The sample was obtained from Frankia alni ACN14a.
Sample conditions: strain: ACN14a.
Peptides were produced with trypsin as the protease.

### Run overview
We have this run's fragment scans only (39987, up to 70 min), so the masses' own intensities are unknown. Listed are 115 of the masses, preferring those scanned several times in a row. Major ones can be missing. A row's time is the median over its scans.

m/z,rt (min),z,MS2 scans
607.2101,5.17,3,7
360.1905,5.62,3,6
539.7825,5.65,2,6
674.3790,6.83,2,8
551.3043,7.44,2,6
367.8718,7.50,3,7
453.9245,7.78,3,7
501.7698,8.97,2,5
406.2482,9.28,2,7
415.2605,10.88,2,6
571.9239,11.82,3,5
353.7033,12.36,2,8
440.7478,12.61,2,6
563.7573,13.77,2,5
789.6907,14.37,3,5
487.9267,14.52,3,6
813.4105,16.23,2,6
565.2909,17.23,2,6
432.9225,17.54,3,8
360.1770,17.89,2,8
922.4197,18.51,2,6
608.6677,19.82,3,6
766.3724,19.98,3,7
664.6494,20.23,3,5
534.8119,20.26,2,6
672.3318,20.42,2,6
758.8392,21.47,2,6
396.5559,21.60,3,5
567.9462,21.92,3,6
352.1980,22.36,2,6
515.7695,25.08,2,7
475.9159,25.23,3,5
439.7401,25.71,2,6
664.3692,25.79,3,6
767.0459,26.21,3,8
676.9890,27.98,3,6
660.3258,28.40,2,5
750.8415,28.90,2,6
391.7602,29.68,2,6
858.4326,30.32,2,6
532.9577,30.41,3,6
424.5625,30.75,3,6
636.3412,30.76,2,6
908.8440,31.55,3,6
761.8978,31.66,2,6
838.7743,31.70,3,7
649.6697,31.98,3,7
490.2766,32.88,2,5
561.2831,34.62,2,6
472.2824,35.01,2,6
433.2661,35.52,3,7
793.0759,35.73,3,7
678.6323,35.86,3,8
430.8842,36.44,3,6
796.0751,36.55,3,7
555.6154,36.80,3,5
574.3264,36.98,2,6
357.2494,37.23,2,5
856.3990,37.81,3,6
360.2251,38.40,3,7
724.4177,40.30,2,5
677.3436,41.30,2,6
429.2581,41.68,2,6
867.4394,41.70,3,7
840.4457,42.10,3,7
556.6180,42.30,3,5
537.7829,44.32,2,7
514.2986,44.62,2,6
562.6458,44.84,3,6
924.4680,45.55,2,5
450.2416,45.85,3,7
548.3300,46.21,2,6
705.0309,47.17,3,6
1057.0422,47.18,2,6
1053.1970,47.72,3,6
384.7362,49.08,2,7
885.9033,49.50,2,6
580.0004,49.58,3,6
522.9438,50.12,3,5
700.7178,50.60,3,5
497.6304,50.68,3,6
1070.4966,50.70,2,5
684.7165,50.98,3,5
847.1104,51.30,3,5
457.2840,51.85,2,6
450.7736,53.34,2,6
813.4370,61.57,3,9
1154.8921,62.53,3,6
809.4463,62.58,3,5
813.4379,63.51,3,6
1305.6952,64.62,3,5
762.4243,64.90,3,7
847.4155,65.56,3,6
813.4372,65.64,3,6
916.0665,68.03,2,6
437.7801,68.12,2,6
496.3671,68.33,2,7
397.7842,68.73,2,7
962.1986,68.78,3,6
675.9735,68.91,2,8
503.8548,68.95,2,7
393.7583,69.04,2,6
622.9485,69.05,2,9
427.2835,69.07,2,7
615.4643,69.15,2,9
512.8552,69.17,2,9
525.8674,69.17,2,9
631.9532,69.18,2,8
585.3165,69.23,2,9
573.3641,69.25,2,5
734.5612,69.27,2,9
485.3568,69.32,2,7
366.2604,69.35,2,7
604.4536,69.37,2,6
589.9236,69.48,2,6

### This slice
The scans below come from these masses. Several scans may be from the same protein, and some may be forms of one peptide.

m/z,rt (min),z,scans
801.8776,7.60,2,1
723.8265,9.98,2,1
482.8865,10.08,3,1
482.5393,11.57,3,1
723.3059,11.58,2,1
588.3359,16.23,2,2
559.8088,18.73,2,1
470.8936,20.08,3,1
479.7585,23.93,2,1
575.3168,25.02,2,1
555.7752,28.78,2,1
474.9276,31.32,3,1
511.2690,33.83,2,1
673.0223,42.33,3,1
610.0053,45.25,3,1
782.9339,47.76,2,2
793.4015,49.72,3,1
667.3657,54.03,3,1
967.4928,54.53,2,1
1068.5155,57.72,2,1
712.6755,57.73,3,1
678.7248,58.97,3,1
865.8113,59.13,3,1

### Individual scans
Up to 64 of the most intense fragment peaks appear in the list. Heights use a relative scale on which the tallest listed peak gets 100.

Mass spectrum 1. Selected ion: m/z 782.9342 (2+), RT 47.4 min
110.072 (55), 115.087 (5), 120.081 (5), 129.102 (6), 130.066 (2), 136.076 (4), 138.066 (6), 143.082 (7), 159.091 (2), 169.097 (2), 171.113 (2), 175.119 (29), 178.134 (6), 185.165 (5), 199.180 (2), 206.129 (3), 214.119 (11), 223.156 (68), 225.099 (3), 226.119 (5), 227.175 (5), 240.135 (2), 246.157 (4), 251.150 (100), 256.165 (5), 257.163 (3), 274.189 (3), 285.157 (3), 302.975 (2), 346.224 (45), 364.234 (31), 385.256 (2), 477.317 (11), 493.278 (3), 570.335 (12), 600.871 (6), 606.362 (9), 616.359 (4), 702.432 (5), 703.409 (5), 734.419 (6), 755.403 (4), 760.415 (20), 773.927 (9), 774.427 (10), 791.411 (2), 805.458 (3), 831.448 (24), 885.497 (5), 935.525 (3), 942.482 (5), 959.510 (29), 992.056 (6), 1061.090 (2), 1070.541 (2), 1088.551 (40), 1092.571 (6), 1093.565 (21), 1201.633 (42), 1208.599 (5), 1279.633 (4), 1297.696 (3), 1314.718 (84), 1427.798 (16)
Peptide matches:
#1 HLLLEQAGSGWVVR [0.99]
Fragment ions: 175.12 -> y1+ +R | 274.19 -> y2+ +V | 616.36 -> y5+ +GWV | 760.42 -> y7+ +GS | 831.45 -> y8+ +A | 959.51 -> y9+ +Q | 1088.55 -> y10+ +E | 1201.63 -> y11+ +L | 1314.72 -> y12+ +L | 1427.80 -> y13+ +L | 251.15 -> b2+ +HL | 364.23 -> b3+ +L | 477.32 -> b4+ +L | 606.36 -> b5+ +E | 734.42 -> b6+ +Q | 805.46 -> b7+ +A | 257.16 -> y2-NH3+ | 942.48 -> y9-NH3+ | 1070.54 -> y10-H2O+ | 1297.70 -> y12-NH3+ | 346.22 -> b3-H2O+ | 223.16 -> a2+ | 773.93 -> precursor-H2O++ | 774.43 -> precursor-NH3++ | 199.18 -> int(LL-CO) | 227.18 -> int(LL) | 110.07 -> imm. H | 159.09 -> imm. W

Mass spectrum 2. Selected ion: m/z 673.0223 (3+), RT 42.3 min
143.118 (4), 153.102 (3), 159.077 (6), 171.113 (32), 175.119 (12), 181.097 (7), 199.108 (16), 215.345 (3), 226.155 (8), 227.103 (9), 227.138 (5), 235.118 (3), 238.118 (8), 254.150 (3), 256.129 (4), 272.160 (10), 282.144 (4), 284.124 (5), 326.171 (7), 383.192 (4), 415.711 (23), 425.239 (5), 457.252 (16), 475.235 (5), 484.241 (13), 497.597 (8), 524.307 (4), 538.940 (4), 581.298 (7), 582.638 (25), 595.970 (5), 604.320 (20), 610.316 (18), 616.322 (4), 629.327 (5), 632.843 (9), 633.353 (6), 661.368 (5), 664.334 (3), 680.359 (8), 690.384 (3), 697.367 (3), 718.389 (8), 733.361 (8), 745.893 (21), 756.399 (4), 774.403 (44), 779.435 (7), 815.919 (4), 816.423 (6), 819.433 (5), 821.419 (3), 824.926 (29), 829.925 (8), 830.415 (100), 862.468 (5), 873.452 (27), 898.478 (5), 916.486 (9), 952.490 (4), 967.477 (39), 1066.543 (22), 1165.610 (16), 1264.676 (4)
Peptide matches:
#1 LGTPTGPEVVVHPEFPQGR [0.99]
Fragment ions: 175.12 -> y1+ +R | 457.25 -> y4+ +PQG | 604.32 -> y5+ +F | 733.36 -> y6+ +E | 830.42 -> y7+ +P | 415.71 -> y7++ | 967.48 -> y8+ +H | 484.24 -> y8++ | 1066.54 -> y9+ +V | 1165.61 -> y10+ +V | 1264.68 -> y11+ +V | 632.84 -> y11++ | 697.37 -> y12++ +E | 745.89 -> y13++ +P | 774.40 -> y14++ +G | 824.93 -> y15++ +T | 873.45 -> y16++ +P | 582.64 -> y16+++ | 616.32 -> y17+++ +T | 952.49 -> y18++ +G | 171.11 -> b2+ +LG | 272.16 -> b3+ +T | 475.24 -> y8-H2O++ | 815.92 -> y15-H2O++ | 153.10 -> b2-H2O+ | 254.15 -> b3-H2O+ | 143.12 -> a2+ | 159.08 -> int(GT) | 181.10 -> int(TP-H2O) | 199.11 -> int(TP) | 227.10 -> int(PE) | 235.12 -> int(HP) | 238.12 -> int(GTP-H2O) | 256.13 -> int(GTP) | 284.12 -> int(GPE) | 326.17 -> int(PEV) | 383.19 -> int(GPEV) | 425.24 -> int(PEVV) | 524.31 -> int(PEVVV) | 661.37 -> int(PEVVVH) | 816.42 -> y15-H2O++ isotope

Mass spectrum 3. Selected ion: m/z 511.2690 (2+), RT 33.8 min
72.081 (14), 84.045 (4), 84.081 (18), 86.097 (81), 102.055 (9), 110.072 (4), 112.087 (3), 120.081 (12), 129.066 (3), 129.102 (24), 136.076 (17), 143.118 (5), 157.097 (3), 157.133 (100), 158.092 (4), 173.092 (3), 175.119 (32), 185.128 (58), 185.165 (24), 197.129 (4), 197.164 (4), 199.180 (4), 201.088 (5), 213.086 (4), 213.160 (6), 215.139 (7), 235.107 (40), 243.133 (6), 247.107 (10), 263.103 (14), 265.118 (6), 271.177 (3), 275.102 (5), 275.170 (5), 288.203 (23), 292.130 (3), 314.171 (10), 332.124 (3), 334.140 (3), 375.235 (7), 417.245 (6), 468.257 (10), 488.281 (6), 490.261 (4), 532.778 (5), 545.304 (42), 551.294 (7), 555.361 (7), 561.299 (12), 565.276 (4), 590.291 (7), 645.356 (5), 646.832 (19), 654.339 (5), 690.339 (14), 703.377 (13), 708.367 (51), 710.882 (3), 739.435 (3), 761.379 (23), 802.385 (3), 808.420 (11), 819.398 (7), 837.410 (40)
Peptide matches:
#1 ALEYGAELR [0.99]
Fragment ions: 175.12 -> y1+ +R | 288.20 -> y2+ +L | 417.25 -> y3+ +E | 488.28 -> y4+ +A | 545.30 -> y5+ +G | 708.37 -> y6+ +Y | 837.41 -> y7+ +E | 185.13 -> b2+ +AL | 314.17 -> b3+ +E | 158.09 -> y1-NH3+ | 271.18 -> y2-NH3+ | 819.40 -> y7-H2O+ | 157.13 -> a2+ | 129.07 -> int(GA) | 173.09 -> int(AE-CO) | 201.09 -> int(AE) | 215.14 -> int(LE-CO) | 243.13 -> int(LE) | 292.13 -> int(YGA) | 84.05 -> imm. E-H2O | 86.10 -> imm. L/I | 102.06 -> imm. E | 112.09 -> imm. R-NH3 | 136.08 -> imm. Y

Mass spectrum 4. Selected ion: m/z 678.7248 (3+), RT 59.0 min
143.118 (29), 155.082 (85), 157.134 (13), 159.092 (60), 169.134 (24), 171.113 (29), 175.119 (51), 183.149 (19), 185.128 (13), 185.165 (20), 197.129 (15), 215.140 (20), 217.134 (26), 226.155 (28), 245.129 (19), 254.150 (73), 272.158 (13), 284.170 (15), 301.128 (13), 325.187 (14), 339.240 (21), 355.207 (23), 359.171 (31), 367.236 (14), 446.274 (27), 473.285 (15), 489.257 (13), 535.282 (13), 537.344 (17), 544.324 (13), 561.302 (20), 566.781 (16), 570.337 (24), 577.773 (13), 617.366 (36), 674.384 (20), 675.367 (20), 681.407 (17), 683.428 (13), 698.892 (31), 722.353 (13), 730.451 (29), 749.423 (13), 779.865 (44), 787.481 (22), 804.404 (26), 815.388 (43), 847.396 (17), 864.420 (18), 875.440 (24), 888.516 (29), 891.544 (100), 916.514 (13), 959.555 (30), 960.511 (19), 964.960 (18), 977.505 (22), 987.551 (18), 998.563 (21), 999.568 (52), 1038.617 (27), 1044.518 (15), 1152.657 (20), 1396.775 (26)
Peptide matches:
#1 GPVLGITPFNFPLNLVAHK [0.99]
Fragment ions: 284.17 -> y2+ +HK | 355.21 -> y3+ +A | 681.41 -> y6+ +NLV | 891.54 -> y8+ +PL | 446.27 -> y8++ | 1038.62 -> y9+ +F | 1152.66 -> y10+ +N | 1396.78 -> y12+ +PF | 698.89 -> y12++ | 749.42 -> y13++ +T | 155.08 -> b2+ +GP | 254.15 -> b3+ +V | 367.24 -> b4+ +L | 537.34 -> b6+ +GI | 226.16 -> a3+ | 339.24 -> a4+ | 325.19 -> int(PLN) | 359.17 -> int(PFN)

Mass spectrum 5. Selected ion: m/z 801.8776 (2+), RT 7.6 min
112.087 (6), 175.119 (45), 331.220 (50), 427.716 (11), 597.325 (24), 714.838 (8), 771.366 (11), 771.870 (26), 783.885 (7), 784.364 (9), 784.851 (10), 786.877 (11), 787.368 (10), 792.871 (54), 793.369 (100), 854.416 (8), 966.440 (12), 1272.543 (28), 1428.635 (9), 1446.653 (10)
Peptide matches:
#1 SSGSTSLEQEHERR [0.90]
Fragment ions: 175.12 -> y1+ +R | 331.22 -> y2+ +R | 597.33 -> y4+ +HE | 854.42 -> y6+ +QE | 714.84 -> y12++ | 1272.54 -> b12+ | 1428.64 -> b13+ +R | 966.44 -> y7-NH3+ | 792.87 -> precursor-H2O++ | 793.37 -> precursor-NH3++ | 112.09 -> imm. R-NH3

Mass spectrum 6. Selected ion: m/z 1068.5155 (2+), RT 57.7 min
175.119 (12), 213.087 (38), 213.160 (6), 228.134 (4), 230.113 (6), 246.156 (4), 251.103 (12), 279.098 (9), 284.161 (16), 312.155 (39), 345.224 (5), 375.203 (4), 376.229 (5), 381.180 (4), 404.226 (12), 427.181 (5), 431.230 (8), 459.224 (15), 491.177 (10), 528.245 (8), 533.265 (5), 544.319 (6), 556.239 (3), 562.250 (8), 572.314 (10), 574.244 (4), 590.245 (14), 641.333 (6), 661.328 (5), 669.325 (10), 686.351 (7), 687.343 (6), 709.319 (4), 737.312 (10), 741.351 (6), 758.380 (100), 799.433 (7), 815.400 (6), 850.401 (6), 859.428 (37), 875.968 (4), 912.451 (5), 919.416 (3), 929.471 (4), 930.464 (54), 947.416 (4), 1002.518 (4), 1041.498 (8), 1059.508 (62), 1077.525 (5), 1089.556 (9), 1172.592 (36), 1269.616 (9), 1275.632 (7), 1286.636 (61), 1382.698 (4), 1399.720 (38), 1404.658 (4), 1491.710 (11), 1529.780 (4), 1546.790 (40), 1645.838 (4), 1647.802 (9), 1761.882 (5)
Peptide matches:
#1 DYPDVFLNLEATPGAESAAR [0.99]
Fragment ions: 175.12 -> y1+ +R | 246.16 -> y2+ +A | 404.23 -> y4+ +SA | 533.27 -> y5+ +E | 661.33 -> y7+ +GA | 758.38 -> y8+ +P | 859.43 -> y9+ +T | 930.46 -> y10+ +A | 1059.51 -> y11+ +E | 1172.59 -> y12+ +L | 1286.64 -> y13+ +N | 1399.72 -> y14+ +L | 1546.79 -> y15+ +F | 929.47 -> y18++ +PDV | 279.10 -> b2+ +DY | 491.18 -> b4+ +PD | 590.25 -> b5+ +V | 737.31 -> b6+ +F | 850.40 -> b7+ +L | 1077.53 -> b9+ +NL | 741.35 -> y8-NH3+ | 912.45 -> y10-H2O+ | 1041.50 -> y11-H2O+ | 1269.62 -> y13-NH3+ | 1382.70 -> y14-NH3+ | 947.42 -> b8-NH3+ | 251.10 -> a2+ | 562.25 -> a5+ | 709.32 -> a6+ | 213.09 -> int(PD) | 228.13 -> int(LN) | 230.11 -> int(SAA) | 312.16 -> int(PDV) | 375.20 -> int(FLN) | 459.22 -> int(PDVF) | 686.35 -> int(PDVFLN)
Further peaks fit a co-eluting peptide: VLYIGVSEWSAEQITDAVR/2 at m/z 1068.55, with 213.16 -> b2+ | 345.22 -> y3+ | 1002.52 -> y9+ | 1089.56 -> y10+ | 1275.63 -> y11+ | 1491.71 -> y13+ | 1647.80 -> y15+

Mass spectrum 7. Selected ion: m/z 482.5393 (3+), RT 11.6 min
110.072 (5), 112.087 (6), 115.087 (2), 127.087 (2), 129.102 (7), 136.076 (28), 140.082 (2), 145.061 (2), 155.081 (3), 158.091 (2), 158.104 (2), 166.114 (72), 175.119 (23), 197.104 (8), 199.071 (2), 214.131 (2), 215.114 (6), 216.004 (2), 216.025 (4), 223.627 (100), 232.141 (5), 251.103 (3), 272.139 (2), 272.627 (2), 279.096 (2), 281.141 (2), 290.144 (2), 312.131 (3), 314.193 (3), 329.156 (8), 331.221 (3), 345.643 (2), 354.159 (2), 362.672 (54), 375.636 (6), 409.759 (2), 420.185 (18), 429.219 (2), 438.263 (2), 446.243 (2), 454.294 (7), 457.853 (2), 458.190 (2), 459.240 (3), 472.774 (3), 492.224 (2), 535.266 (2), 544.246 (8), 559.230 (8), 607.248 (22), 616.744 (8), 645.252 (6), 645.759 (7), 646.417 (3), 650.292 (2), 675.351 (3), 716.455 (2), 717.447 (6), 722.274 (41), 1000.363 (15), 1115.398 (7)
Peptide matches:
#1 GRDYDDYDDRR [0.99]
Fragment ions: 175.12 -> y1+ +R | 331.22 -> y2+ +R | 166.11 -> y2++ | 446.24 -> y3+ +D | 223.63 -> y3++ | 281.14 -> y4++ +D | 362.67 -> y5++ +Y | 420.19 -> y6++ +D | 559.23 -> y8++ +YD | 616.74 -> y9++ +D | 214.13 -> b2+ +GR | 329.16 -> b3+ +D | 492.22 -> b4+ +Y | 607.25 -> b5+ +D | 722.27 -> b6+ +D | 1000.36 -> b8+ +YD | 1115.40 -> b9+ +D | 158.09 -> y1-NH3+ | 314.19 -> y2-NH3+ | 429.22 -> y3-NH3+ | 215.11 -> y3-NH3++ | 544.25 -> y4-NH3+ | 272.14 -> y4-H2O++ | 272.63 -> y4-NH3++ | 354.16 -> y5-NH3++ | 197.10 -> b2-NH3+ | 312.13 -> b3-NH3+ | 251.10 -> int(DY-CO) | 279.10 -> int(DY) | 112.09 -> imm. R-NH3 | 136.08 -> imm. Y

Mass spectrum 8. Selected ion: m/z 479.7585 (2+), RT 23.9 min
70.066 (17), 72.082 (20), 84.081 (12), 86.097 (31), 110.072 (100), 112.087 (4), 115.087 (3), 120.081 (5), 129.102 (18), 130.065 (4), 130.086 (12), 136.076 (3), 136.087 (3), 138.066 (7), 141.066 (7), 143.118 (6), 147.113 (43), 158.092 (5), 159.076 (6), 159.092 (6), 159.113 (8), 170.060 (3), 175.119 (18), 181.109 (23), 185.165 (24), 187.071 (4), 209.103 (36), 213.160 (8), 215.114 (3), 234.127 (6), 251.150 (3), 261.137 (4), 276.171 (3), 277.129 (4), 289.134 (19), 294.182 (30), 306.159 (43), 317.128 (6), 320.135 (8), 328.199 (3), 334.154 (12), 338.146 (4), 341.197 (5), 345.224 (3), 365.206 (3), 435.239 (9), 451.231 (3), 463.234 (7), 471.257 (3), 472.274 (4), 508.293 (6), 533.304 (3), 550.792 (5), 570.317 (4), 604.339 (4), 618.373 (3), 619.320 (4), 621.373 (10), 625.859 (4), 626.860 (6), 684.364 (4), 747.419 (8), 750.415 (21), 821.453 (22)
Peptide matches:
#1 HAELYIGR [0.99]
Fragment ions: 175.12 -> y1+ +R | 345.22 -> y3+ +IG | 508.29 -> y4+ +Y | 621.37 -> y5+ +L | 750.42 -> y6+ +E | 821.45 -> y7+ +A | 209.10 -> b2+ +HA | 338.15 -> b3+ +E | 451.23 -> b4+ +L | 158.09 -> y1-NH3+ | 215.11 -> y2-NH3+ | 328.20 -> y3-NH3+ | 320.14 -> b3-H2O+ | 181.11 -> a2+ | 86.10 -> imm. L/I | 110.07 -> imm. H | 112.09 -> imm. R-NH3 | 136.08 -> imm. Y

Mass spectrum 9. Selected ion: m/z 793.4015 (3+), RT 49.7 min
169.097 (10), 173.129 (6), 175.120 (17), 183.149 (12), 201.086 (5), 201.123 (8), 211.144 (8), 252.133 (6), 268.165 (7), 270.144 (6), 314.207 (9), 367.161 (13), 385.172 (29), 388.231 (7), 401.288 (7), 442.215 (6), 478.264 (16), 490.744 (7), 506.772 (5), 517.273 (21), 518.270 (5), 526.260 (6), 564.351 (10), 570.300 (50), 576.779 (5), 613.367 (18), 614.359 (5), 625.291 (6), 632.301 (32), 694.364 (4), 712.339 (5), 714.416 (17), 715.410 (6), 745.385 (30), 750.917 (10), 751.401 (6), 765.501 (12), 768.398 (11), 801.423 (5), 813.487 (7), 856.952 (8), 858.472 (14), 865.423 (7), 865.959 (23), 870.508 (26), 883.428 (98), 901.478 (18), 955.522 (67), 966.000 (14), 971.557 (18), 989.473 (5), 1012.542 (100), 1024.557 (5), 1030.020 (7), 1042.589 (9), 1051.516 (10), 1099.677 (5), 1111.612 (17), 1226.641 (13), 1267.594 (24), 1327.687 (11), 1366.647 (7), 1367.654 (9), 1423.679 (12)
Peptide matches:
#1 ALRGGDPTDPATDVGPLIDEAAAR [0.99]
Fragment ions: 175.12 -> y1+ +R | 388.23 -> y4+ +AAA | 517.27 -> y5+ +E | 632.30 -> y6+ +D | 745.39 -> y7+ +I | 858.47 -> y8+ +L | 955.52 -> y9+ +P | 478.26 -> y9++ | 1012.54 -> y10+ +G | 506.77 -> y10++ | 1111.61 -> y11+ +V | 1226.64 -> y12+ +D | 1327.69 -> y13+ +T | 570.30 -> b6+ | 768.40 -> b8+ +PT | 883.43 -> b9+ +D | 442.22 -> b9++ | 490.74 -> b10++ +P | 1051.52 -> b11+ +A | 526.26 -> b11++ | 1267.59 -> b13+ +TD | 1423.68 -> b15+ +VG | 712.34 -> b15++ | 865.42 -> b9-H2O+ | 625.29 -> b13-H2O++ | 169.10 -> int(PA) | 183.15 -> int(PL-CO) | 201.09 -> int(EA) | 211.14 -> int(PL) | 252.13 -> int(PAT-H2O) | 268.17 -> int(GPL) | 270.14 -> int(PAT) | 385.17 -> int(TDPA)

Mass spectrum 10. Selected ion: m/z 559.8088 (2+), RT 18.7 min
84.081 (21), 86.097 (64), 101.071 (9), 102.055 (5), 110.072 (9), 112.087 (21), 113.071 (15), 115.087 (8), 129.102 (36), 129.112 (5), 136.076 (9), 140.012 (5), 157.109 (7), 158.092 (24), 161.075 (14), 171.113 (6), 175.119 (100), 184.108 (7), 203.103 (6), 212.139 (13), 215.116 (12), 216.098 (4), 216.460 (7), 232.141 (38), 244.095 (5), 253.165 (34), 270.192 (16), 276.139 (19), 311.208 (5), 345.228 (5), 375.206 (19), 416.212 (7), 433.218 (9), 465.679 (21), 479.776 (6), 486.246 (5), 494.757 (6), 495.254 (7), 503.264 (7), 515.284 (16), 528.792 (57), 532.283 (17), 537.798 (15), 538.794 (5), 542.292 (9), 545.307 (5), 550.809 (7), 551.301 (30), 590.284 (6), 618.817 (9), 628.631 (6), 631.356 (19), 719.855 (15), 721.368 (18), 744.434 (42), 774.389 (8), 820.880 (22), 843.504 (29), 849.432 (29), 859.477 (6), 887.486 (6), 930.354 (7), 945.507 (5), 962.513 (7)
Peptide matches:
#1 LRQGTMSIGR [0.99]
Fragment ions: 175.12 -> y1+ +R | 232.14 -> y2+ +G | 345.23 -> y3+ +I | 721.37 -> y7+ | 849.43 -> y8+ +Q | 503.26 -> y9++ +R | 270.19 -> b2+ +LR | 774.39 -> b7+ | 887.49 -> b8+ +I | 157.11 -> y1-H2O+ | 158.09 -> y1-NH3+ | 215.12 -> y2-NH3+ | 416.21 -> y8-H2O++ | 494.76 -> y9-NH3++ | 253.17 -> b2-NH3+ | 859.48 -> a8+ | 550.81 -> precursor-H2O++ | 551.30 -> precursor-NH3++ | 171.11 -> int(IG) | 86.10 -> imm. L/I | 101.07 -> imm. Q | 112.09 -> imm. R-NH3 | 129.11 -> imm. R

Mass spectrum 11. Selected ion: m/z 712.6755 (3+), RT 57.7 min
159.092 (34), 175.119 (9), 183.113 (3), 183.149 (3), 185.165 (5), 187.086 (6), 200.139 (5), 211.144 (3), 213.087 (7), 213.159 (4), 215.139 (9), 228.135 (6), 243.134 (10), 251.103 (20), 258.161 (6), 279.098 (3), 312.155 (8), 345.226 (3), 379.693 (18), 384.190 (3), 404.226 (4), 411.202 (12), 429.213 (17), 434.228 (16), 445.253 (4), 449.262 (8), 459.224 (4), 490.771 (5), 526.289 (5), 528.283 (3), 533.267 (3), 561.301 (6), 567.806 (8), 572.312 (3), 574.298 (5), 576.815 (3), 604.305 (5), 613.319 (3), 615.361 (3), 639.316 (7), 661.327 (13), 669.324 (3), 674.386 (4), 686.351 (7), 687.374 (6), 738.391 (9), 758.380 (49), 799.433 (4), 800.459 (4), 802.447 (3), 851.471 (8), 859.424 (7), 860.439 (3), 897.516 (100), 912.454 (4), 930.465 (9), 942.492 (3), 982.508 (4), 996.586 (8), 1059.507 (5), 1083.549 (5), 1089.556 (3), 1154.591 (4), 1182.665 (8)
The same neutral mass as scan 6, at another charge and at about the same time. Shared peaks include that scan's y1+, y4+, y5+, y7+, y8+, y9+, y10+ and y11+.
Peptide matches:
#1 DYPDVFLNLEATPGAESAAR [0.90]
Fragment ions: 175.12 -> y1+ +R | 404.23 -> y4+ +SAA | 533.27 -> y5+ +E | 604.31 -> y6+ +A | 661.33 -> y7+ +G | 758.38 -> y8+ +P | 379.69 -> y8++ | 859.42 -> y9+ +T | 930.47 -> y10+ +A | 1059.51 -> y11+ +E | 279.10 -> b2+ +DY | 912.45 -> y10-H2O+ | 1154.59 -> y12-H2O+ | 251.10 -> a2+ | 312.16 -> int(PDV) | 459.22 -> int(PDVF) | 572.31 -> int(PDVFL) | 686.35 -> int(PDVFLN)
Further peaks fit a co-eluting peptide: VLYIGVSEWSAEQITDAVR/3 at m/z 712.70, with 213.16 -> b2+ | 345.23 -> y3+ | 561.30 -> y5+ | 674.39 -> y6+ | 802.45 -> y7+ | 1089.56 -> y10+

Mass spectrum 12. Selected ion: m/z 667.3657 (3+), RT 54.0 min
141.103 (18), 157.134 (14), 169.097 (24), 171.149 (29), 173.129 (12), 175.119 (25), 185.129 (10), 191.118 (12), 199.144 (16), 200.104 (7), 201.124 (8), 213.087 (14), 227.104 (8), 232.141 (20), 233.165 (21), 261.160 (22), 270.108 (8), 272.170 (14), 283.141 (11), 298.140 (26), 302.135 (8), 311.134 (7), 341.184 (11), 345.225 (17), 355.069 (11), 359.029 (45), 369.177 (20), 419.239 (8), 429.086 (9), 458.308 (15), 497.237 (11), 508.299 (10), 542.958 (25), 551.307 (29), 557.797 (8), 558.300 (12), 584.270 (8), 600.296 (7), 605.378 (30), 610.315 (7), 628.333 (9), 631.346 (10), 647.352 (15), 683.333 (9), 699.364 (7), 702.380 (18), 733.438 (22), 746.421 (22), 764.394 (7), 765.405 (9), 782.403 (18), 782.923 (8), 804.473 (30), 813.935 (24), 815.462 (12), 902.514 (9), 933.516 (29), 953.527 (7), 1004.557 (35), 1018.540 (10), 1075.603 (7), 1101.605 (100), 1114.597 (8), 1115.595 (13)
Peptide matches:
#1 VVTEAGAATVPAEAQFIIGR [0.99]
Fragment ions: 175.12 -> y1+ +R | 232.14 -> y2+ +G | 345.23 -> y3+ +I | 458.31 -> y4+ +I | 605.38 -> y5+ +F | 733.44 -> y6+ +Q | 804.47 -> y7+ +A | 933.52 -> y8+ +E | 1004.56 -> y9+ +A | 1101.61 -> y10+ +P | 551.31 -> y10++ | 199.14 -> b2+ +VV | 628.33 -> b7+ | 699.36 -> b8+ +A | 610.32 -> b7-H2O+ | 782.40 -> b9-H2O+ | 171.15 -> a2+ | 141.10 -> int(PA-CO) | 169.10 -> int(PA) | 173.13 -> int(VT-CO) | 200.10 -> int(AQ) | 201.12 -> int(VT) | 233.17 -> int(FI-CO) | 261.16 -> int(FI) | 298.14 -> int(PAE) | 302.14 -> int(TEA) | 369.18 -> int(PAEA) | 497.24 -> int(PAEAQ)

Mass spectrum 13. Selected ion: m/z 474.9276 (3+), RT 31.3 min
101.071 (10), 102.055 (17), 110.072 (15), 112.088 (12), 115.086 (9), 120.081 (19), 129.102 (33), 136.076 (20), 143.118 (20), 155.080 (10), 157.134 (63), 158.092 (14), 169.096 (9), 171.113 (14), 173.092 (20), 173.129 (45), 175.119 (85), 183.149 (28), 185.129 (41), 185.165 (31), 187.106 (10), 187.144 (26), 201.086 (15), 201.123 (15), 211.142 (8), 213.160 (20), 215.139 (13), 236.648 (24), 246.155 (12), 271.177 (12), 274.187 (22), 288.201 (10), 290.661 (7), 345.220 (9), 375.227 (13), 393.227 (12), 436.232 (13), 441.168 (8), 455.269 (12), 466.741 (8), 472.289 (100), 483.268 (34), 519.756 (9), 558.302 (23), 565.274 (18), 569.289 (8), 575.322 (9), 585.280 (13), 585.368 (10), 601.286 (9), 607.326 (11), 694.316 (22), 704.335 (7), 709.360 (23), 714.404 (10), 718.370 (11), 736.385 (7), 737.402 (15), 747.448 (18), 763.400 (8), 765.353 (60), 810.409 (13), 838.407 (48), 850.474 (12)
Peptide matches:
#1 SARPAPEELPSIR [0.50]
#2 SARPAPEELPSLR [0.50]
I/L variants: identical fragment masses.
Fragment ions (first sequence): 175.12 -> y1+ +R | 288.20 -> y2+ +I | 472.29 -> y4+ +PS | 236.65 -> y4++ | 585.37 -> y5+ +L | 714.40 -> y6+ +E | 158.09 -> b3++ +SAR | 483.27 -> b5+ +PA | 290.66 -> b6++ +P | 709.36 -> b7+ +E | 838.41 -> b8+ +E | 271.18 -> y2-NH3+ | 455.27 -> y4-NH3+ | 810.41 -> a8+ | 102.06 -> imm. E | 112.09 -> imm. R-NH3

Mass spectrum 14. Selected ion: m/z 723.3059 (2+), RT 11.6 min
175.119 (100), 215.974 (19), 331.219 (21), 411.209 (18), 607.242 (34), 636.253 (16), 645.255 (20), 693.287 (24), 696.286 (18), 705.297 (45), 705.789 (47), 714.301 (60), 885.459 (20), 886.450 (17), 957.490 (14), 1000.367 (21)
The same neutral mass as scan 7, at another charge and at about the same time. Shared peaks include scan 7's b5+, b8+, y1+ and y2+.
Peptide matches:
#1 GRDYDDYDDRR [0.90]
Fragment ions: 175.12 -> y1+ +R | 331.22 -> y2+ +R | 607.24 -> b5+ | 1000.37 -> b8+ +DYD | 636.25 -> b10++ +DR | 714.30 -> precursor-H2O++

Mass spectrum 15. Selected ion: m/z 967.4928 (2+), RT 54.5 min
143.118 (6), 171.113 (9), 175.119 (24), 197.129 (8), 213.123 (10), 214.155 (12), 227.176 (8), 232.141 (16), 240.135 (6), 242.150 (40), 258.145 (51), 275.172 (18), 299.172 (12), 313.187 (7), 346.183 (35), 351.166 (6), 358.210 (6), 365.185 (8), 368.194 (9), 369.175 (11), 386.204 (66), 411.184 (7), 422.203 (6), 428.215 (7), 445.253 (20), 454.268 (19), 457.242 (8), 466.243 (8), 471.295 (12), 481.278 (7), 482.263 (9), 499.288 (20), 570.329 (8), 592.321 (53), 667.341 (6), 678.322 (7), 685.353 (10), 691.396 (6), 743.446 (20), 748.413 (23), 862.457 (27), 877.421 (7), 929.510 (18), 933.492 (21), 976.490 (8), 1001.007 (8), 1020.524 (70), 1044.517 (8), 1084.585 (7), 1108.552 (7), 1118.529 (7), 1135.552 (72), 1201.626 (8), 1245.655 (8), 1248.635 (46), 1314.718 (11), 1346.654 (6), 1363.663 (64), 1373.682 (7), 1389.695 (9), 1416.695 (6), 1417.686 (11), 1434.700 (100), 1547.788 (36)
Peptide matches:
#1 SGLQIADLDSANGVFVNGR as its M+1 isotope [0.99]
Fragment ions: 175.12 -> y1+ +R | 232.14 -> y2+ +G | 346.18 -> y3+ +N | 445.25 -> y4+ +V | 592.32 -> y5+ +F | 691.40 -> y6+ +V | 748.41 -> y7+ +G | 862.46 -> y8+ +N | 933.49 -> y9+ +A | 1020.52 -> y10+ +S | 1135.55 -> y11+ +D | 1248.64 -> y12+ +L | 1363.66 -> y13+ +D | 1434.70 -> y14+ +A | 1547.79 -> y15+ +I | 258.15 -> b3+ +SGL | 386.20 -> b4+ +Q | 499.29 -> b5+ +I | 570.33 -> b6+ +A | 685.35 -> b7+ +D | 1118.53 -> y11-NH3+ | 1416.70 -> y14-H2O+ | 1417.69 -> y14-NH3+ | 240.14 -> b3-H2O+ | 368.19 -> b4-H2O+ | 369.18 -> b4-NH3+ | 481.28 -> b5-H2O+ | 482.26 -> b5-NH3+ | 667.34 -> b7-H2O+ | 358.21 -> a4+ | 471.30 -> a5+ | 143.12 -> int(GL-CO) | 171.11 -> int(GL) | 214.16 -> int(LQ-CO) | 242.15 -> int(LQ) | 299.17 -> int(GLQ) | 313.19 -> int(QIA) | 428.22 -> int(QIAD)

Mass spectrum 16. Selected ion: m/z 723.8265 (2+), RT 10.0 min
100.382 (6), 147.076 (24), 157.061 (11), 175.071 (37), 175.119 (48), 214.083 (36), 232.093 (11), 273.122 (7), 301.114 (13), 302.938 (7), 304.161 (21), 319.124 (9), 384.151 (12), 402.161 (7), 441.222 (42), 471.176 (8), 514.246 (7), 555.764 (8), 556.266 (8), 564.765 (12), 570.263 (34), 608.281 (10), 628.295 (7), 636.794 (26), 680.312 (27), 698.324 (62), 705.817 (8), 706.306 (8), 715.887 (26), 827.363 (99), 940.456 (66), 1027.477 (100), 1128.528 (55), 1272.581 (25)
Against scan 5, this peptide measures about 156.10 Da lighter. The peaks in common include that scan's y1+. Moved by the same mass, divided by the ion's charge: that scan's y4+ to 441.22 (y3+ here), y6+ to 698.32 (y5+ here), y12++ to 636.79 (y11++ here).
Peptide matches:
#1 SSGSTSLEQEHER [0.99]
Fragment ions: 175.12 -> y1+ +R | 304.16 -> y2+ +E | 441.22 -> y3+ +H | 570.26 -> y4+ +E | 698.32 -> y5+ +Q | 827.36 -> y6+ +E | 940.46 -> y7+ +L | 1027.48 -> y8+ +S | 514.25 -> y8++ | 1128.53 -> y9+ +T | 564.77 -> y9++ | 608.28 -> y10++ +S | 1272.58 -> y11+ +G | 636.79 -> y11++ | 680.31 -> y12++ +S | 175.07 -> b2+ +SS | 232.09 -> b3+ +G | 319.12 -> b4+ +S | 555.76 -> y9-H2O++ | 157.06 -> b2-H2O+ | 214.08 -> b3-H2O+ | 301.11 -> b4-H2O+ | 402.16 -> b5-H2O+ | 147.08 -> a2+ | 556.27 -> y9-H2O++ isotope

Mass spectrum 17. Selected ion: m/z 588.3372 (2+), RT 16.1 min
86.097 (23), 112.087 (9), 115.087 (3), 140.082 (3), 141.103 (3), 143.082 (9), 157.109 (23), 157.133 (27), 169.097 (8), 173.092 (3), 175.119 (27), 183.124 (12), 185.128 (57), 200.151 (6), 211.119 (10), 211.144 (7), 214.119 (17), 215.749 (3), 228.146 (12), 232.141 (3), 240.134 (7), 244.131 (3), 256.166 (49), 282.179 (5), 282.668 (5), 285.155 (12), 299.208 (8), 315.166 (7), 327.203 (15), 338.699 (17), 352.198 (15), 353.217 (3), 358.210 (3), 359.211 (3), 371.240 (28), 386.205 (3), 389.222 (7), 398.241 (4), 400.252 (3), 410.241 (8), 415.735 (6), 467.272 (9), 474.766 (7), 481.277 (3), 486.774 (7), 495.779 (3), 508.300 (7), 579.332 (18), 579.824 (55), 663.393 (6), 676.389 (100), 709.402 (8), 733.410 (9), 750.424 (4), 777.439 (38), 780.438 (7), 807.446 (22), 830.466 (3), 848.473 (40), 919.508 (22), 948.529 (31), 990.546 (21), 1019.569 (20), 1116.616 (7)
Peptide matches:
#1 RAPAAPVSGPPR [0.99]
Fragment ions: 175.12 -> y1+ +R | 709.40 -> y7+ | 780.44 -> y8+ +A | 948.53 -> y10+ +PA | 474.77 -> y10++ | 1019.57 -> y11+ +A | 228.15 -> b2+ +RA | 467.27 -> b5+ +PAA | 282.67 -> b6++ +P | 663.39 -> b7+ +V | 750.42 -> b8+ +S | 807.45 -> b9+ +G | 157.11 -> y1-H2O+ | 352.20 -> y3-NH3+ | 211.12 -> b2-NH3+ | 733.41 -> b8-NH3+ | 200.15 -> a2+ | 579.33 -> precursor-H2O++ | 579.82 -> precursor-NH3++ | 240.13 -> int(APA) | 244.13 -> int(VSG) | 112.09 -> imm. R-NH3

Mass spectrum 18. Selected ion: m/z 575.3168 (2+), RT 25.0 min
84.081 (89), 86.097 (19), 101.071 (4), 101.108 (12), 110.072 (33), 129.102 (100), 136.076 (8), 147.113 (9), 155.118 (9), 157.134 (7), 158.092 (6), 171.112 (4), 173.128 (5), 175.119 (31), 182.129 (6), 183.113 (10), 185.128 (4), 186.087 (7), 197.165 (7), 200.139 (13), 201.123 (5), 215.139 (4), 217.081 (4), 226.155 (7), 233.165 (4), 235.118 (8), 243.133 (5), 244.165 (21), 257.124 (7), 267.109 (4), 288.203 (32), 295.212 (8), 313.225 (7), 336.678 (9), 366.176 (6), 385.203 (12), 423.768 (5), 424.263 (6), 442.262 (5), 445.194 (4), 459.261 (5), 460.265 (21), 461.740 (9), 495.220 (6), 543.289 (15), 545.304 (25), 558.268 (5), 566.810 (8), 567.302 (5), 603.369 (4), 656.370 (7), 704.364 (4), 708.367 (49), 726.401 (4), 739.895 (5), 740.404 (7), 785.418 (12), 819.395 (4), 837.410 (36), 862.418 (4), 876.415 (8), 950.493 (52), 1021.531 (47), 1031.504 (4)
Relative to scan 3, the neutral mass is about 128.10 Da heavier. Shared peaks include that scan's y1+, y2+, y5+, y6+ and y7+. Shifted by that mass: scan 3's b2+ to 313.23 (b3+ here), b3+ to 442.26 (b4+ here).
Peptide matches:
#1 KALEYGAELR [0.99]
Fragment ions: 175.12 -> y1+ +R | 288.20 -> y2+ +L | 545.30 -> y5+ +GAE | 708.37 -> y6+ +Y | 837.41 -> y7+ +E | 950.49 -> y8+ +L | 1021.53 -> y9+ +A | 200.14 -> b2+ +KA | 313.23 -> b3+ +L | 442.26 -> b4+ +E | 158.09 -> y1-NH3+ | 819.40 -> y7-H2O+ | 182.13 -> b2-H2O+ | 183.11 -> b2-NH3+ | 295.21 -> b3-H2O+ | 101.11 -> a1+ | 157.13 -> int(AL-CO) | 185.13 -> int(AL) | 215.14 -> int(LE-CO) | 243.13 -> int(LE) | 84.08 -> imm. K-NH3 | 86.10 -> imm. L/I | 136.08 -> imm. Y

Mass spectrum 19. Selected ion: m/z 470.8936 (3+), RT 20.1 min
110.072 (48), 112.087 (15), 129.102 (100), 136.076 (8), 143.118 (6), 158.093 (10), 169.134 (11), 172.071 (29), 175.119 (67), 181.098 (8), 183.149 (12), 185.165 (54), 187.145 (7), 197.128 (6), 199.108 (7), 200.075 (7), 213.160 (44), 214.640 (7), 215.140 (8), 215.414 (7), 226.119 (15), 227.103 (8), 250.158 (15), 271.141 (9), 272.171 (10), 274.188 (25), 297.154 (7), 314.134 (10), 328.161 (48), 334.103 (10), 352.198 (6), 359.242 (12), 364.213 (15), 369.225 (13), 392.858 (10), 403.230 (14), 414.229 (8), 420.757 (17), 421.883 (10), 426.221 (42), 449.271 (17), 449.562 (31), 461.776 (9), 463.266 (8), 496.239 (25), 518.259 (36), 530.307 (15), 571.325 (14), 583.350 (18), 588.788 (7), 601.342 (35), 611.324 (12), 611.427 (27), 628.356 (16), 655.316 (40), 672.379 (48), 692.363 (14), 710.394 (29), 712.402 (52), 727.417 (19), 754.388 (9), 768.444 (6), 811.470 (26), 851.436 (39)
Peptide matches:
#1 M(ox)PESVPVHDEVR [0.99]
Fragment ions: 175.12 -> y1+ +R | 274.19 -> y2+ +V | 403.23 -> y3+ +E | 518.26 -> y4+ +D | 655.32 -> y5+ +H | 328.16 -> y5++ | 754.39 -> y6+ +V | 851.44 -> y7+ +P | 426.22 -> y7++ | 421.88 -> y11+++ | 158.09 -> y1-NH3+ | 181.10 -> b2-CH4SO+ | 496.24 -> b5-CH4SO+ | 692.36 -> b7-CH4SO+ | 449.56 -> precursor-CH4SO+++ | 314.13 -> int(PES) | 110.07 -> imm. H | 112.09 -> imm. R-NH3
Further peaks fit a co-eluting peptide: GNVAAANLGR/2 at m/z 471.76, with 172.07 -> b2+ | 271.14 -> b3+ | 530.31 -> y5+ | 601.34 -> y6+ | 672.38 -> y7+

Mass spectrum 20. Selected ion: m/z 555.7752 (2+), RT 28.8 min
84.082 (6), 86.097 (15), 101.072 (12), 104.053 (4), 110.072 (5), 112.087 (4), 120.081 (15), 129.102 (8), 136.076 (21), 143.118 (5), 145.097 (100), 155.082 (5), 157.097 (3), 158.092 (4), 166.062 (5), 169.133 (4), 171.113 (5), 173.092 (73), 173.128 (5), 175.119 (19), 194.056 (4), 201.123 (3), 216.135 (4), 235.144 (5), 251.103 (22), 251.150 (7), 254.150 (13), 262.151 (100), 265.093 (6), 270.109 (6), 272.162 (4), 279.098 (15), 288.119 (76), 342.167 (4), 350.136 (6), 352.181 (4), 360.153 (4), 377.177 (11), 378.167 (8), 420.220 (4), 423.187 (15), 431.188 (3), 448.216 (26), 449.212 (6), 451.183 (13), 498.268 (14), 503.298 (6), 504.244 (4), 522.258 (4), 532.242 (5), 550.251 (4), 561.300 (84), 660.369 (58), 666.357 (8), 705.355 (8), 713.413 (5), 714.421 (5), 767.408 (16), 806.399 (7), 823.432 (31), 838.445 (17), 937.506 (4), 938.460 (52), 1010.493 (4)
Peptide matches:
#1 TADYVIADSR [0.99]
Fragment ions: 175.12 -> y1+ +R | 262.15 -> y2+ +S | 377.18 -> y3+ +D | 448.22 -> y4+ +A | 561.30 -> y5+ +I | 660.37 -> y6+ +V | 823.43 -> y7+ +Y | 938.46 -> y8+ +D | 173.09 -> b2+ +TA | 288.12 -> b3+ +D | 451.18 -> b4+ +Y | 550.25 -> b5+ +V | 158.09 -> y1-NH3+ | 360.15 -> y3-NH3+ | 431.19 -> y4-NH3+ | 806.40 -> y7-NH3+ | 155.08 -> b2-H2O+ | 270.11 -> b3-H2O+ | 532.24 -> b5-H2O+ | 145.10 -> a2+ | 423.19 -> a4+ | 522.26 -> a5+ | 251.10 -> int(DY-CO) | 279.10 -> int(DY) | 350.14 -> int(ADY) | 378.17 -> int(DYV) | 86.10 -> imm. L/I | 112.09 -> imm. R-NH3 | 136.08 -> imm. Y
Further peaks fit a co-eluting peptide: ATVATYTINR/2 at m/z 555.30, with 272.16 -> b3+ | 503.30 -> y4+ | 666.36 -> y5+ | 767.41 -> y6+ | 838.45 -> y7+ | 937.51 -> y8+

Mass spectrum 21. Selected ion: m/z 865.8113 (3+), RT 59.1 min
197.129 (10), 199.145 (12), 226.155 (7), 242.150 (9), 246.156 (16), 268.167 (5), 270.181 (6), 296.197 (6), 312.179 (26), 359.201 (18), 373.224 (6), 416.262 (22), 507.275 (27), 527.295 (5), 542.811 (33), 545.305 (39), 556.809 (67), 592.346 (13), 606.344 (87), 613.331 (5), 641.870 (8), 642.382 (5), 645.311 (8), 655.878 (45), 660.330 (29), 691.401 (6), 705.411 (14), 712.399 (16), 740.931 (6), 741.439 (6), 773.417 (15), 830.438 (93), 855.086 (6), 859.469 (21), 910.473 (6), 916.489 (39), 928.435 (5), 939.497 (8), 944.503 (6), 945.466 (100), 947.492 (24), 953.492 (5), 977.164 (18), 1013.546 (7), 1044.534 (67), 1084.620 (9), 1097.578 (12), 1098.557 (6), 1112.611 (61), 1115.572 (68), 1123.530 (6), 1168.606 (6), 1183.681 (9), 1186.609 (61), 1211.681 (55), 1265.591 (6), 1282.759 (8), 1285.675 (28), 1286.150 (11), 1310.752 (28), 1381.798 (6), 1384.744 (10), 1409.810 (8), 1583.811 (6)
Peptide matches:
#1 VVREEVFGPVVVVAAVDGLDEGLAR [0.99]
Fragment ions: 246.16 -> y2+ +AR | 416.26 -> y4+ +GL | 545.31 -> y5+ +E | 660.33 -> y6+ +D | 773.42 -> y7+ +L | 830.44 -> y8+ +G | 945.47 -> y9+ +D | 1044.53 -> y10+ +V | 1115.57 -> y11+ +A | 1186.61 -> y12+ +A | 1285.68 -> y13+ +V | 1384.74 -> y14+ +V | 199.15 -> b2+ +VV | 613.33 -> b5+ +REE | 712.40 -> b6+ +V | 859.47 -> b7+ +F | 916.49 -> b8+ +G | 1013.55 -> b9+ +P | 507.28 -> b9++ | 1112.61 -> b10+ +V | 556.81 -> b10++ | 1211.68 -> b11+ +V | 606.34 -> b11++ | 1310.75 -> b12+ +V | 655.88 -> b12++ | 1409.81 -> b13+ +V | 705.41 -> b13++ | 740.93 -> b14++ +A | 527.30 -> y5-H2O+ | 928.44 -> y9-NH3+ | 1168.61 -> y12-H2O+ | 1084.62 -> a10+ | 1183.68 -> a11+ | 1282.76 -> a12+ | 197.13 -> int(PV) | 242.15 -> int(VAA) | 270.18 -> int(VVA) | 296.20 -> int(PVV) | 741.44 -> b14++ isotope

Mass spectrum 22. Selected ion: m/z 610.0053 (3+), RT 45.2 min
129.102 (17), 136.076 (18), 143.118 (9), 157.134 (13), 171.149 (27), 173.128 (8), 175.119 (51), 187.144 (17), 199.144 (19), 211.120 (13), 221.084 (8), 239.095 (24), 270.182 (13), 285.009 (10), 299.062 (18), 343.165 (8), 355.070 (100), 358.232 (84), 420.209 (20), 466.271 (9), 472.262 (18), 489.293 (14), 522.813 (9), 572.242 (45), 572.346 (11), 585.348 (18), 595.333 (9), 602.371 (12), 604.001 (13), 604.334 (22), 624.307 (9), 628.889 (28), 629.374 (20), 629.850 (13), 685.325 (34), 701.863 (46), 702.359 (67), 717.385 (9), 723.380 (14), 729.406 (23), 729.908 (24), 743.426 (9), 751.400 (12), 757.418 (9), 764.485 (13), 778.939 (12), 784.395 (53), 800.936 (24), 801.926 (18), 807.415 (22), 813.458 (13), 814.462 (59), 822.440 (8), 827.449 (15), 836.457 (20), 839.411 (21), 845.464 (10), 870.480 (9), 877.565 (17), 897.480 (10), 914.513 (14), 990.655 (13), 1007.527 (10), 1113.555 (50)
Peptide matches:
#1 ARDNDIVITDLLASRR [0.99]
Fragment ions: 175.12 -> y1+ +R | 489.29 -> y4+ +ASR | 602.37 -> y5+ +L | 358.23 -> y6++ +L | 466.27 -> y8++ +TD | 522.81 -> y9++ +I | 572.35 -> y10++ +V | 628.89 -> y11++ +I | 743.43 -> y13++ +ND | 800.94 -> y14++ +D | 572.24 -> b5+ | 685.33 -> b6+ +I | 343.17 -> b6++ | 784.40 -> b7+ +V | 897.48 -> b8+ +I | 1113.56 -> b10+ +TD | 827.45 -> b15++ | 472.26 -> y4-NH3+ | 585.35 -> y5-NH3+ | 813.46 -> y7-NH3+ | 914.51 -> y8-NH3+ | 870.48 -> y15-NH3++ | 211.12 -> b2-NH3+ | 604.00 -> precursor-H2O+++ | 604.33 -> precursor-NH3+++

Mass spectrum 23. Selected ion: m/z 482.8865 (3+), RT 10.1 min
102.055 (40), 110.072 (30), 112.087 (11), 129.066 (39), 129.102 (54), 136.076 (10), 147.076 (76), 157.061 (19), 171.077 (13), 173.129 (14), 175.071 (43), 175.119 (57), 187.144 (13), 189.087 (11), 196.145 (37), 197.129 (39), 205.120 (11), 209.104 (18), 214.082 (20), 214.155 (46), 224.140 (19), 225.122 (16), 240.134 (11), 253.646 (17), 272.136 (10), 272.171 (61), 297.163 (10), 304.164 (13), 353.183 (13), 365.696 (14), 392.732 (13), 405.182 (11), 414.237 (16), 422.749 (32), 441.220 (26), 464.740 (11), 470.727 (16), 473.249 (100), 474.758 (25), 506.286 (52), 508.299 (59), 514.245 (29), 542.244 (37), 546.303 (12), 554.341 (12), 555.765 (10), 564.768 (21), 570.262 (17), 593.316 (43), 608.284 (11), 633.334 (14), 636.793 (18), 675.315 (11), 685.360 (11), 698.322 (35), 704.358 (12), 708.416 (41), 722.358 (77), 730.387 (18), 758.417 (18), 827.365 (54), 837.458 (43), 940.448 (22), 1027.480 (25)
Same neutral mass as scan 16, at another charge and at about the same time. The peaks in common include scan 16's y5+, y6+, y7+, y8+, y8++, y9++, y10++ and y11++.
Peptide matches:
#1 SSGSTSLEQEHER [0.99]
Fragment ions: 175.12 -> y1+ +R | 304.16 -> y2+ +E | 441.22 -> y3+ +H | 570.26 -> y4+ +E | 698.32 -> y5+ +Q | 827.37 -> y6+ +E | 940.45 -> y7+ +L | 470.73 -> y7++ | 1027.48 -> y8+ +S | 514.25 -> y8++ | 564.77 -> y9++ +T | 608.28 -> y10++ +S | 636.79 -> y11++ +G | 175.07 -> b2+ +SS | 405.18 -> y6-H2O++ | 555.77 -> y9-H2O++ | 157.06 -> b2-H2O+ | 214.08 -> b3-H2O+ | 147.08 -> a2+ | 102.06 -> imm. E | 110.07 -> imm. H | 112.09 -> imm. R-NH3

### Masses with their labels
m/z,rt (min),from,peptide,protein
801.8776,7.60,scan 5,SSGSTSLEQEHERR,ABC transporter ATP-binding protein (Q0RQD9)
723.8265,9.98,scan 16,SSGSTSLEQEHER,ABC transporter ATP-binding protein (Q0RQD9)
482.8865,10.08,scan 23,SSGSTSLEQEHER,ABC transporter ATP-binding protein (Q0RQD9)
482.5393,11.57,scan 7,GRDYDDYDDRR,ABC transporter ATP-binding protein (Q0RQD9)
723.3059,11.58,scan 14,GRDYDDYDDRR,ABC transporter ATP-binding protein (Q0RQD9)
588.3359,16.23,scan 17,RAPAAPVSGPPR,ABC transporter ATP-binding protein (Q0RQD9)
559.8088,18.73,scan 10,LRQGTMSIGR,ABC transporter ATP-binding protein (Q0RQD9)
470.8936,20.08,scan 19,M(ox)PESVPVHDEVR,ABC transporter ATP-binding protein (Q0RQD9)
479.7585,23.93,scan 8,HAELYIGR,ABC transporter ATP-binding protein (Q0RQD9)
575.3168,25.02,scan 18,KALEYGAELR,ABC transporter ATP-binding protein (Q0RQD9)
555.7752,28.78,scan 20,TADYVIADSR,ABC transporter ATP-binding protein (Q0RQD9)
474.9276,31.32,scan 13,SARPAPEELPSIR (I or L uncertain),ABC transporter ATP-binding protein (Q0RQD9)
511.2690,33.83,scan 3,ALEYGAELR,ABC transporter ATP-binding protein (Q0RQD9)
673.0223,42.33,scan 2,LGTPTGPEVVVHPEFPQGR,ABC transporter ATP-binding protein (Q0RQD9)
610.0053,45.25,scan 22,ARDNDIVITDLLASRR,ABC transporter ATP-binding protein (Q0RQD9)
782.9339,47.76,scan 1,HLLLEQAGSGWVVR,ABC transporter ATP-binding protein (Q0RQD9)
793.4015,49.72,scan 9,ALRGGDPTDPATDVGPLIDEAAAR,"Succinate-semialdehyde dehydrogenase I, NADP-dependent (Q0RCW8)"
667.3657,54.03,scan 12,VVTEAGAATVPAEAQFIIGR,ABC transporter ATP-binding protein (Q0RQD9)
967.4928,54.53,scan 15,SGLQIADLDSANGVFVNGR as its M+1 isotope,ABC transporter ATP-binding protein (Q0RQD9)
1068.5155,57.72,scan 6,DYPDVFLNLEATPGAESAAR,ABC transporter ATP-binding protein (Q0RQD9)
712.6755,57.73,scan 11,DYPDVFLNLEATPGAESAAR,ABC transporter ATP-binding protein (Q0RQD9)
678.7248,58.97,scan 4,GPVLGITPFNFPLNLVAHK,"Succinate-semialdehyde dehydrogenase I, NADP-dependent (Q0RCW8)"
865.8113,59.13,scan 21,VVREEVFGPVVVVAAVDGLDEGLAR,"Succinate-semialdehyde dehydrogenase I, NADP-dependent (Q0RCW8)"

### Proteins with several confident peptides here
- Scans 1, 2, 3, 5, 6, 7, 8, 10, 11, 12, 13, 14, 15, 16, 17, 18, 19, 20, 22 and 23: 17 peptides of ABC transporter ATP-binding protein (FRAAL1581, Q0RQD9). These scans cover residues 8-27, 30-39, 44-57, 71-82, 85-103, 151-161, 166-179, 184-236, 365-374, 502-521, 537-549 and 840-851 of its 851 residues.
- Scans 4, 9 and 21: 3 peptides of Succinate-semialdehyde dehydrogenase I, NADP-dependent (FRAAL6082, Q0RCW8). These scans cover residues 144-162, 312-335 and 376-400 of its 480 residues.